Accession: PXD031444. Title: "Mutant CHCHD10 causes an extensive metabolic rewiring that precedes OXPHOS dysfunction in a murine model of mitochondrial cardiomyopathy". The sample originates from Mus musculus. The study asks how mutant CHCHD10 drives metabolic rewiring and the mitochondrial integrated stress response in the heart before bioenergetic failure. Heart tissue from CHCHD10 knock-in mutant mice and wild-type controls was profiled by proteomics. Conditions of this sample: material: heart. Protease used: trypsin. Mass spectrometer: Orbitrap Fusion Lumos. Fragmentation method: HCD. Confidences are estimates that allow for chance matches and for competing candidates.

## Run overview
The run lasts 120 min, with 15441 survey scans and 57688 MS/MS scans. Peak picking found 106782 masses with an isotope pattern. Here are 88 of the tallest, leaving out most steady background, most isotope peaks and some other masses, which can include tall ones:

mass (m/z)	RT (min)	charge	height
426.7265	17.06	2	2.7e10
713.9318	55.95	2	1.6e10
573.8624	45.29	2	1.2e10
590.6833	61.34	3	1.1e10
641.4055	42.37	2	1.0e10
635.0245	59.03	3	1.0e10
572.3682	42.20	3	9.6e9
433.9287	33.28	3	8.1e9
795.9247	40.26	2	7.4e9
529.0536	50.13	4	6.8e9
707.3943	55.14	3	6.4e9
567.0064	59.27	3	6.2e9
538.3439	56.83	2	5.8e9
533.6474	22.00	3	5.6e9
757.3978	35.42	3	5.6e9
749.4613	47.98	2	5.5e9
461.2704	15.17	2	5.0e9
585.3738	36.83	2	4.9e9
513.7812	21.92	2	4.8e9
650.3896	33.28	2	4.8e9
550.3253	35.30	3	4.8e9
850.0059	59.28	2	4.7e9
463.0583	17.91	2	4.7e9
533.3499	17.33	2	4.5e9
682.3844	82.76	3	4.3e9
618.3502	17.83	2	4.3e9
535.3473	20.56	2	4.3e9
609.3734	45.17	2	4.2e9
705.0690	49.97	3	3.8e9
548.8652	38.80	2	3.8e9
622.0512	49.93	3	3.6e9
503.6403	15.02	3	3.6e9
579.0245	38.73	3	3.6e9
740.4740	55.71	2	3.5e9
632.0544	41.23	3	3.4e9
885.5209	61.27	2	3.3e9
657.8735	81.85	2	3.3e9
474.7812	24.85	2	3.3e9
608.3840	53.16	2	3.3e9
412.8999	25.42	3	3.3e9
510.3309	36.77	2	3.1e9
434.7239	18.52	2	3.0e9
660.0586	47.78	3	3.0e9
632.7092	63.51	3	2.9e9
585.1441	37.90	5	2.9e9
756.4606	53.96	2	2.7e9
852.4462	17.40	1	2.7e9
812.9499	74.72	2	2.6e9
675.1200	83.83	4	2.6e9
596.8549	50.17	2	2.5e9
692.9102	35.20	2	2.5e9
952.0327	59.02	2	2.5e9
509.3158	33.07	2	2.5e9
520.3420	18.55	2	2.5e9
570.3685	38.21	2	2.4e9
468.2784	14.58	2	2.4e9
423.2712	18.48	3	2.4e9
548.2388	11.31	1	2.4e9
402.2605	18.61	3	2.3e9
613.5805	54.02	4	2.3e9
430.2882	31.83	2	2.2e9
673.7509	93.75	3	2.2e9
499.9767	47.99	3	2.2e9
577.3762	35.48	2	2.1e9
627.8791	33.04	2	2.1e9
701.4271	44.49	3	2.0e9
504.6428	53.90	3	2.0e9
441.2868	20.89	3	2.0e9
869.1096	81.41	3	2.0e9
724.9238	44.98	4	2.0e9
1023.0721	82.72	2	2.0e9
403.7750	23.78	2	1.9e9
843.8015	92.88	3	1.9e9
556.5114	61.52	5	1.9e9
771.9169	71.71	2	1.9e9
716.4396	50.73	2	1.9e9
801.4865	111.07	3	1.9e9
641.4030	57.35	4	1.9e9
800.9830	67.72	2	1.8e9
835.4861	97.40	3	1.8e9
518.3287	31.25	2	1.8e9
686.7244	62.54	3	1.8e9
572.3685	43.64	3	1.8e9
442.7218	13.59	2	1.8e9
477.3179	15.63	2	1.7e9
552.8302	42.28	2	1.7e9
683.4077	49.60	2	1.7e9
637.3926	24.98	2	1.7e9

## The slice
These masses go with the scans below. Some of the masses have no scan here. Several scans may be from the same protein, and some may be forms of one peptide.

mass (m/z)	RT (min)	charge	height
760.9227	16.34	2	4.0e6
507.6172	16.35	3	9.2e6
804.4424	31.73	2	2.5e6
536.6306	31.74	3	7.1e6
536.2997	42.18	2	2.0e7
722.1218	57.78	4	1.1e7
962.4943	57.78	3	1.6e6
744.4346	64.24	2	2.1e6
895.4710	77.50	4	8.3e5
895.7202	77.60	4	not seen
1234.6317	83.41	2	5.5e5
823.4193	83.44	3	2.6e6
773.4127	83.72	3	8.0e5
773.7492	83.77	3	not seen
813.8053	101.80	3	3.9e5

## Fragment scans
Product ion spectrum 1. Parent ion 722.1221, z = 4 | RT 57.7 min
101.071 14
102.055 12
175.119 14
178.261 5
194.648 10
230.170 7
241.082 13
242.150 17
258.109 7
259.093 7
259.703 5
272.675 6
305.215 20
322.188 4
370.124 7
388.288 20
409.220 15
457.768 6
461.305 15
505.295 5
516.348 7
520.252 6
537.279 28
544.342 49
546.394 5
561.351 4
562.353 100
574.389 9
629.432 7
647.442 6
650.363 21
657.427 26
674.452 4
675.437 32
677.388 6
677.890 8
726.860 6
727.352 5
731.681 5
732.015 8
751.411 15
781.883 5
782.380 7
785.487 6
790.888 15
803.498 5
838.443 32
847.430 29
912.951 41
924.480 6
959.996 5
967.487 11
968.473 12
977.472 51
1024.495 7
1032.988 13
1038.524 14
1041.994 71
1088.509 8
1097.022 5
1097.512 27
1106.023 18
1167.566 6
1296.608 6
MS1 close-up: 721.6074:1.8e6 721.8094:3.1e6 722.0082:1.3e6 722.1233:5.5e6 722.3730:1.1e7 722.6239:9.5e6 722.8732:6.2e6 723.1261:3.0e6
Marked peaks: 101.071 [Q immonium], 102.055 [a1], 175.119 [y1], 241.082 [EE-H2O internal], 242.150 [LQ internal], 258.109 [QE internal], 259.093 [EE internal], 272.675 [b2-H2O^2], 305.215 [intact tag], 322.188 [y2], 409.220 [y3], 457.768 [b5-H2O^2], 520.252 [y4-NH3], 537.279 [y4], 544.342 [b2-H2O], 546.394 [K[TMTpro]L internal], 562.353 [b2], 647.442 [a3], 650.363 [y5], 657.427 [b3-H2O], 674.452 [K[TMTpro]LQ internal], 675.437 [b3], 726.860 [y12^2], 751.411 [y6], 781.883 [y13-H2O^2], 782.380 [y13-NH3^2], 785.487 [b4-H2O], 790.888 [y13^2], 803.498 [b4], 838.443 [y7], 847.430 [y14^2], 912.951 [y15^2], 924.480 [b12^2], 959.996 [b13^2], 967.487 [y8], 968.473 [y16-H2O^2], 977.472 [y16^2], 1032.988 [y17-H2O^2], 1038.524 [y9], 1041.994 [y17^2], 1097.022 [y18-H2O^2], 1097.512 [y18-NH3^2], 1106.023 [y18^2], 1167.566 [y10], 1296.608 [y11]
Peptide candidates: {"EK[TMTpro]LQEEMLQREEAESTLQSFR": "99%"}

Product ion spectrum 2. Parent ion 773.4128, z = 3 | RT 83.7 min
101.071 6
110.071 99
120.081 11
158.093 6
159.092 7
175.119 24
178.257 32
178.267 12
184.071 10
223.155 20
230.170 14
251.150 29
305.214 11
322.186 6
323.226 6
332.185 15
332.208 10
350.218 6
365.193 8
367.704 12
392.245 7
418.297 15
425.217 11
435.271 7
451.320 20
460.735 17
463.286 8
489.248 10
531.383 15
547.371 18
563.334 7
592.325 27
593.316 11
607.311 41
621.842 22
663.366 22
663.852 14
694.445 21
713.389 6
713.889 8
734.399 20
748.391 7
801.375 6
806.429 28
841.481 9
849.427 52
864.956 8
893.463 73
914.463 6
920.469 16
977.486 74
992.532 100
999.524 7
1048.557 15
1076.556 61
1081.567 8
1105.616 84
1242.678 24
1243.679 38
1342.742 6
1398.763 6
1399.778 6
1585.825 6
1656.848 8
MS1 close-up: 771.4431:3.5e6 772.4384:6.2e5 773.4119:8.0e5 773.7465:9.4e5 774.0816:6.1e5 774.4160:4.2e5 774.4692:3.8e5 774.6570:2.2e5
Marked peaks: 101.071 [Q immonium], 110.071 [H immonium], 120.081 [F immonium], 158.093 [y1-NH3], 159.092 [W immonium], 175.119 [y1], 223.155 [HL-CO internal], 251.150 [HL internal], 305.214 [intact tag], 322.186 [y2], 350.218 [VHL internal], 365.193 [AGVH internal], 392.245 [b1], 435.271 [y3], 463.286 [b2], 563.334 [y4], 592.325 [b3], 607.311 [b10^2], 621.842 [y10^2], 663.366 [b4], 663.852 [b11^2], 713.389 [b12^2], 713.889 [b12^2+i], 734.399 [b5], 806.429 [y6], 849.427 [b6], 893.463 [y7], 920.469 [b7], 977.486 [b8], 992.532 [y8], 1048.557 [a9], 1076.556 [b9], 1105.616 [y9], 1242.678 [y10], 1398.763 [y12], 1399.778 [y12+i]
Peptide candidates: {"[TMTpro]-SAEAADAGVHLVSGWQIFR": "99%"}

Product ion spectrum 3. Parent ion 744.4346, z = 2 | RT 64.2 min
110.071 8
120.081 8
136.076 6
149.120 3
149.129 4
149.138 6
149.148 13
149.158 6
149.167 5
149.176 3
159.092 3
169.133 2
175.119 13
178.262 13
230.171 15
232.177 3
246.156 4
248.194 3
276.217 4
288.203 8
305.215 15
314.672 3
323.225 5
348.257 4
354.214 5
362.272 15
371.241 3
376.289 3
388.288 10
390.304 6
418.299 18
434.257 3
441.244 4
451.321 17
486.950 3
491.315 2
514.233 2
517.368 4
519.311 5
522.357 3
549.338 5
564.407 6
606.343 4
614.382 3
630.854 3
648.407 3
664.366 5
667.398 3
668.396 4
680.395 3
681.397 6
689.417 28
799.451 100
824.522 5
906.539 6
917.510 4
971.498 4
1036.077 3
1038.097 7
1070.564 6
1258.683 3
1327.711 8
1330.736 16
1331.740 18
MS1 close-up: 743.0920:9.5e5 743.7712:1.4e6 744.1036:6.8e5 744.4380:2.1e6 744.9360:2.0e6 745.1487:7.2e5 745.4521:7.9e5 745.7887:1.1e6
Marked peaks: 175.119 [y1], 305.215 [intact tag], 354.214 [y3-NH3], 371.241 [y3], 390.304 [a1], 418.299 [b1], 441.244 [y4-NH3], 517.368 [b2], 689.417 [b4], 799.451 [y7], 917.510 [b6], 971.498 [y9], 1070.564 [y10]
Peptide candidates: {"[TMTpro]-LVGDPMISPVR": "99%"}

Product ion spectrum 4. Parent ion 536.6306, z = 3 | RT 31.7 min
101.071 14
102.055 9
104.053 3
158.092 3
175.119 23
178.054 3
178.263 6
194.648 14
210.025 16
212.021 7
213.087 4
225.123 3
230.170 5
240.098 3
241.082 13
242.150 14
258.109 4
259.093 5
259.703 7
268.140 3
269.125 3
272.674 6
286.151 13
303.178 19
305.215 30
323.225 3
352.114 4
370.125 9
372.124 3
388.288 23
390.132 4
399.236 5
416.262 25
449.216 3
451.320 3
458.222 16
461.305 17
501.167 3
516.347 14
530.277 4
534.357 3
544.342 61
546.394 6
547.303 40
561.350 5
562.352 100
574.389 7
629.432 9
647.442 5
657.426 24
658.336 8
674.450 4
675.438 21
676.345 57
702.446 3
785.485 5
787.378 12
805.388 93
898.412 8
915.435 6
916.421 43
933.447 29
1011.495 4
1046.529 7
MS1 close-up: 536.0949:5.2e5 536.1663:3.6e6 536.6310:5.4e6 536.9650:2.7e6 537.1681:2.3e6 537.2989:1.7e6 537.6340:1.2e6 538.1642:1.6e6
Compared with scan 1, the neutral mass is about 1277.59 Da lighter. The peaks in common include that scan's b2, b3 and y1.
Marked peaks: 101.071 [Q immonium], 102.055 [a1], 104.053 [M immonium], 158.092 [y1-NH3], 175.119 [y1], 240.098 [QE-H2O internal], 241.082 [EE-H2O internal], 242.150 [LQ internal], 258.109 [QE internal], 259.093 [EE internal], 272.674 [b2-H2O^2], 286.151 [y2-NH3], 303.178 [y2], 305.215 [intact tag], 372.124 [EEM-H2O internal], 390.132 [EEM internal], 399.236 [y3-NH3], 416.262 [y3], 458.222 [y7-H2O^2], 530.277 [y4-NH3], 534.357 [a2], 544.342 [b2-H2O], 546.394 [K[TMTpro]L internal], 547.303 [y4], 562.352 [b2], 647.442 [a3], 657.426 [b3-H2O], 658.336 [y5-H2O], 674.450 [K[TMTpro]LQ internal], 675.438 [b3], 676.345 [y5], 785.485 [b4-H2O], 787.378 [y6-H2O], 805.388 [y6], 915.435 [y7-H2O], 916.421 [y7-NH3], 933.447 [y7], 1046.529 [y8]
Peptide candidates: {"EK[TMTpro]LQEEMLQR": "99%"}

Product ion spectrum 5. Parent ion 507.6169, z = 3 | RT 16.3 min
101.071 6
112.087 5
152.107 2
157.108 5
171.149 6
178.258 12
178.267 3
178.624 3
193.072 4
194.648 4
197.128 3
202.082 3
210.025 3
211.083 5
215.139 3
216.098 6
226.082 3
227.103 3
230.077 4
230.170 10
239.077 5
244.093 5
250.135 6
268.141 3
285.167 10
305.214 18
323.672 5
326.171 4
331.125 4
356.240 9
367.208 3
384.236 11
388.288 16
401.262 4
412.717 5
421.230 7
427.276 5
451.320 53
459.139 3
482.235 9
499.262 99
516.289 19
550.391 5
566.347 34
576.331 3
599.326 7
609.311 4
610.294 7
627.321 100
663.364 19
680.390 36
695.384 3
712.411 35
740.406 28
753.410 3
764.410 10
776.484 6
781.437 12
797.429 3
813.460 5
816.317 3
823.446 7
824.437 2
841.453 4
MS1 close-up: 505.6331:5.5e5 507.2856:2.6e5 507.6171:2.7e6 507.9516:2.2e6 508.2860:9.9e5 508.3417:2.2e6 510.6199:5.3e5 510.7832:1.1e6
Marked peaks: 101.071 [Q immonium], 112.087 [R-NH3 immonium], 197.128 [LT-H2O internal], 202.082 [ND-CO internal], 215.139 [LT internal], 216.098 [TN internal], 230.077 [ND internal], 244.093 [DQ internal], 250.135 [b4^2], 268.141 [b2-NH3], 285.167 [b2], 305.214 [intact tag], 331.125 [TND internal], 356.240 [a3], 367.208 [b3-NH3], 384.236 [b3], 412.717 [b7-NH3^2], 421.230 [b7^2], 451.320 [y1], 482.235 [b4-NH3], 499.262 [b4], 566.347 [y2], 599.326 [a5], 609.311 [b5-H2O], 610.294 [b5-NH3], 627.321 [b5], 663.364 [y3-NH3], 680.390 [y3], 712.411 [a6], 740.406 [b6], 764.410 [y4-NH3], 781.437 [y4], 813.460 [a7], 823.446 [b7-H2O], 841.453 [b7]
Peptide candidates: {"RQVDQLTNDK[TMTpro]": "99%"}

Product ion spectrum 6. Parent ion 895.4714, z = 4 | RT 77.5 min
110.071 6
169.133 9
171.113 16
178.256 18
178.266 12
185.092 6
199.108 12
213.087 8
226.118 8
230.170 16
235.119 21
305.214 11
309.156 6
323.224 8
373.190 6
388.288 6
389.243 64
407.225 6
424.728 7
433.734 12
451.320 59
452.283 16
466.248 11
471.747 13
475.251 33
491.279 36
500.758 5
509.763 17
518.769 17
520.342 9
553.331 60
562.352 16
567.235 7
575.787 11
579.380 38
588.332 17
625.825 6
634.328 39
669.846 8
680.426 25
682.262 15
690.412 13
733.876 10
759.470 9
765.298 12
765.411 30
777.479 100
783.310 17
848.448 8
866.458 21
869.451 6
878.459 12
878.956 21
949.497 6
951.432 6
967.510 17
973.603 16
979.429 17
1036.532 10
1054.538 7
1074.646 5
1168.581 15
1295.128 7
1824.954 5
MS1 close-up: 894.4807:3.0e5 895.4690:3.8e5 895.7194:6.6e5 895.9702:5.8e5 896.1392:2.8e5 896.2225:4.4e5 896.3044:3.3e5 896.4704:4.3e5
Marked peaks: 110.071 [H immonium], 171.113 [VA internal], 185.092 [PD-CO internal], 199.108 [TP internal], 213.087 [PD internal], 235.119 [PH internal], 305.214 [intact tag], 373.190 [AGML internal], 389.243 [y4^2], 451.320 [y1], 452.283 [b1], 553.331 [b2], 562.352 [y2-NH3], 567.235 [PHTC[Carbamidomethyl]A internal], 579.380 [y2], 680.426 [y3], 682.262 [PHTC[Carbamidomethyl]AD internal], 759.470 [y4-H2O], 765.411 [b4], 777.479 [y4], 848.448 [b5-H2O], 866.458 [b5], 869.451 [y13-H2O^2], 878.459 [y13^2], 878.956 [y13^2+i], 949.497 [b6-H2O], 967.510 [b6], 973.603 [y6], 1036.532 [b7-H2O], 1054.538 [b7], 1074.646 [y7], 1168.581 [b8], 1295.128 [b22-NH3^2]
Peptide candidates: {"[TMTpro]-FTPDTTSNVAAGMLIPHTC[Carbamidomethyl]ADTPVPTQK[TMTpro]": "99%"}

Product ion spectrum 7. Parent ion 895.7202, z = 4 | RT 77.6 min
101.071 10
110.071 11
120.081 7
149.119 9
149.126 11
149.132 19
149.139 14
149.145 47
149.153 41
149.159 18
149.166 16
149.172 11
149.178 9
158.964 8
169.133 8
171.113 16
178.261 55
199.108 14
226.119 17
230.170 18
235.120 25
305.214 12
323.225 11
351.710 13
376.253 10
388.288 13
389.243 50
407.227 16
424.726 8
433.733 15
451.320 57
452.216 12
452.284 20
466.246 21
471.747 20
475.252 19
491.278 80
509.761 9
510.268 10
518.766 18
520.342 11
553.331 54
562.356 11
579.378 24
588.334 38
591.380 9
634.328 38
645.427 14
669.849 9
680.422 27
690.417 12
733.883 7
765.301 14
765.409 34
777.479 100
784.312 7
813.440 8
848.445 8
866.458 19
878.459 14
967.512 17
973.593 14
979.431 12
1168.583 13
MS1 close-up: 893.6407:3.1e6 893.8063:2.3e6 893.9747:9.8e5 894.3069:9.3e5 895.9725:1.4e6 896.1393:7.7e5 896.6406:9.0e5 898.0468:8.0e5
Marked peaks: 101.071 [Q immonium], 110.071 [H immonium], 120.081 [F immonium], 305.214 [intact tag], 389.243 [y4^2], 451.320 [y1], 452.284 [b1], 553.331 [b2], 562.356 [y2-NH3], 579.378 [y2], 680.422 [y3], 765.409 [b4], 777.479 [y4], 848.445 [b5-H2O], 866.458 [b5], 878.459 [y13^2], 967.512 [b6], 973.593 [y6], 1168.583 [b8]
Peptide candidates: {"[TMTpro]-FTPDTTSNVAAGMLIPHTC[Carbamidomethyl]ADTPVPTQK[TMTpro] at M+1": "90%"}

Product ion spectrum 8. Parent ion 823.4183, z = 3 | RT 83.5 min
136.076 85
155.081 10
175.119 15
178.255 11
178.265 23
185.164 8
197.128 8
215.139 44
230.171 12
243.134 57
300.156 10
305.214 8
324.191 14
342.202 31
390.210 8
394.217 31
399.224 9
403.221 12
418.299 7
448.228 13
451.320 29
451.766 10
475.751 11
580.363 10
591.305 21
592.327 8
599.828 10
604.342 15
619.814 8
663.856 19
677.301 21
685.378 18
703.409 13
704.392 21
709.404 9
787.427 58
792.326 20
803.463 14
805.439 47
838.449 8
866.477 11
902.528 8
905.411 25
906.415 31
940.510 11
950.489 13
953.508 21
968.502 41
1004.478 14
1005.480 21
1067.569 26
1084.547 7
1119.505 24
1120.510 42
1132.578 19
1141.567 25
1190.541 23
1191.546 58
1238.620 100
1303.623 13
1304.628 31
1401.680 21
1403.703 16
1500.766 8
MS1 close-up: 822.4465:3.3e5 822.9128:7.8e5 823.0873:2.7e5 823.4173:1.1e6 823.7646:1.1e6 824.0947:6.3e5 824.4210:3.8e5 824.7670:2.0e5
Marked peaks: 136.076 [Y immonium], 155.081 [PG internal], 175.119 [y1], 197.128 [LT-H2O internal], 215.139 [LT internal], 305.214 [intact tag], 390.210 [y4], 591.305 [b4], 604.342 [y6], 619.814 [y12^2], 703.409 [y7], 704.392 [b5], 787.427 [b6-H2O], 805.439 [b6], 866.477 [y8], 940.510 [a7], 950.489 [b7-H2O], 953.508 [y9], 968.502 [b7], 1067.569 [b8], 1084.547 [y10], 1141.567 [y11], 1238.620 [y12], 1401.680 [y13], 1500.766 [y14]
Peptide candidates: {"[TMTpro]-DGGGLTYVYPGMSYVTLGGTR": "99%"}

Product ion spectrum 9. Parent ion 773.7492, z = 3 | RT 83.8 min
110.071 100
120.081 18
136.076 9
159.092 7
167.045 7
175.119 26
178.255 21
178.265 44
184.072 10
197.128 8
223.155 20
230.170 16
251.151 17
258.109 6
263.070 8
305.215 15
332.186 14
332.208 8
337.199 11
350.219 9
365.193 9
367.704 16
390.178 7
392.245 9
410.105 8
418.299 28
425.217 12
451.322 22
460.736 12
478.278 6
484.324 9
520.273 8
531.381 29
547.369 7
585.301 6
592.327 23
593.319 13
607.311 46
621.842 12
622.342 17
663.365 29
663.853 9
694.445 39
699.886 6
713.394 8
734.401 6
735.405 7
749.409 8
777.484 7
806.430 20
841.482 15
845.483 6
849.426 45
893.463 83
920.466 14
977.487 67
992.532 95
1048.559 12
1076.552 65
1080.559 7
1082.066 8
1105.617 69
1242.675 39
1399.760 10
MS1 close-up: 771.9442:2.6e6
Marked peaks: 110.071 [H immonium], 120.081 [F immonium], 159.092 [W immonium], 175.119 [y1], 223.155 [HL-CO internal], 251.151 [HL internal], 258.109 [AAD internal], 305.215 [intact tag], 350.219 [VHL internal], 365.193 [AGVH internal], 392.245 [b1], 592.327 [b3], 607.311 [b10^2], 621.842 [y10^2], 622.342 [y10^2+i], 663.365 [b4], 663.853 [b11^2], 699.886 [y12^2], 713.394 [b12^2], 734.401 [b5], 735.405 [y13^2], 749.409 [y5], 806.430 [y6], 849.426 [b6], 893.463 [y7], 920.466 [b7], 977.487 [b8], 992.532 [y8], 1048.559 [a9], 1076.552 [b9], 1105.617 [y9], 1242.675 [y10]
Peptide candidates: {"[TMTpro]-SAEAADAGVHLVSGWQIFR at M+1": "99%"}

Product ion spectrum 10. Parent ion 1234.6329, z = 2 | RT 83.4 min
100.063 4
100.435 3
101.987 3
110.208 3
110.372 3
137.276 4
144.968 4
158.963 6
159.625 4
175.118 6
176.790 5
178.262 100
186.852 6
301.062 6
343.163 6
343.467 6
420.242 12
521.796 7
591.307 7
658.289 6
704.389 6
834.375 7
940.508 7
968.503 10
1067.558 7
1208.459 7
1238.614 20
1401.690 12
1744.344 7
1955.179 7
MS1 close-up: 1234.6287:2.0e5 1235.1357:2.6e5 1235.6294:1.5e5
The same neutral mass as scan 8, in a different charge state and at about the same time. Recurring here: scan 8's b4, b5, b7, b8, y1, y12 and y13.
Marked peaks: 175.118 [y1], 420.242 [b1], 591.307 [b4], 704.389 [b5], 940.508 [a7], 968.503 [b7], 1067.558 [b8], 1238.614 [y12], 1401.690 [y13]
Peptide candidates: {"[TMTpro]-DGGGLTYVYPGMSYVTLGGTR": "90%"}

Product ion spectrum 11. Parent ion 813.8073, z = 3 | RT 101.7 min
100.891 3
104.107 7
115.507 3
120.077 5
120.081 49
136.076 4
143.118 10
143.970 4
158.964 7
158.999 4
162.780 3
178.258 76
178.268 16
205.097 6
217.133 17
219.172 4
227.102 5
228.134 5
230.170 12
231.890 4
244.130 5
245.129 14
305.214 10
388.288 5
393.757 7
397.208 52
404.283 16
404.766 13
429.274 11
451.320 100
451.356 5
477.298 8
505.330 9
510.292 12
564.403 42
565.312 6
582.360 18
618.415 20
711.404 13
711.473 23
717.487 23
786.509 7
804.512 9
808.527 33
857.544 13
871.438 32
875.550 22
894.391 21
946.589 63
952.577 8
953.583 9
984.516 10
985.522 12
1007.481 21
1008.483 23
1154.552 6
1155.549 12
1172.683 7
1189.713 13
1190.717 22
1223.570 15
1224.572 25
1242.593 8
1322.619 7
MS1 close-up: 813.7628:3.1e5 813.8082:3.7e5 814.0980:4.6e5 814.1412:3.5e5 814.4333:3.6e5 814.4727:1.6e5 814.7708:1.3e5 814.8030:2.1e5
Marked peaks: no assignments
Peptide candidates: no peptide assigned

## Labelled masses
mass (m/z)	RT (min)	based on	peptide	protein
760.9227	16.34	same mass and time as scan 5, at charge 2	RQVDQLTNDK[TMTpro]	Vim
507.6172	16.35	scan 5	RQVDQLTNDK[TMTpro]	Vim
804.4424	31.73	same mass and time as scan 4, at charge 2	EK[TMTpro]LQEEMLQR	Vim
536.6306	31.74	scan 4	EK[TMTpro]LQEEMLQR	Vim
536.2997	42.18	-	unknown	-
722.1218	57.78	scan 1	EK[TMTpro]LQEEMLQREEAESTLQSFR	Vim
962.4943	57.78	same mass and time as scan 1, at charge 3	EK[TMTpro]LQEEMLQREEAESTLQSFR	Vim
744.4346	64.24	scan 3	[TMTpro]-LVGDPMISPVR	Ddo
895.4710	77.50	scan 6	[TMTpro]-FTPDTTSNVAAGMLIPHTC[Carbamidomethyl]ADTPVPTQK[TMTpro]	Ddo
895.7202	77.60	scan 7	[TMTpro]-FTPDTTSNVAAGMLIPHTC[Carbamidomethyl]ADTPVPTQK[TMTpro] at M+1	Ddo
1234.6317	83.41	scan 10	[TMTpro]-DGGGLTYVYPGMSYVTLGGTR	Ddo
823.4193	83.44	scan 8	[TMTpro]-DGGGLTYVYPGMSYVTLGGTR	Ddo
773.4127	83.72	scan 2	[TMTpro]-SAEAADAGVHLVSGWQIFR	Ddo
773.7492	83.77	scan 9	[TMTpro]-SAEAADAGVHLVSGWQIFR at M+1	Ddo
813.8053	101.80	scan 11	unknown	-

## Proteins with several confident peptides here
- Scans 1, 4 and 5: 3 peptides of Vimentin (Vim, P20152). These scans cover residues 159-168 and 187-207 of its 466 residues.
- Scans 2, 3, 6, 7, 8, 9 and 10: 4 peptides of D-aspartate oxidase (Ddo, Q922Z0). These scans cover residues 38-65, 81-99, 190-200 and 217-237 of its 341 residues.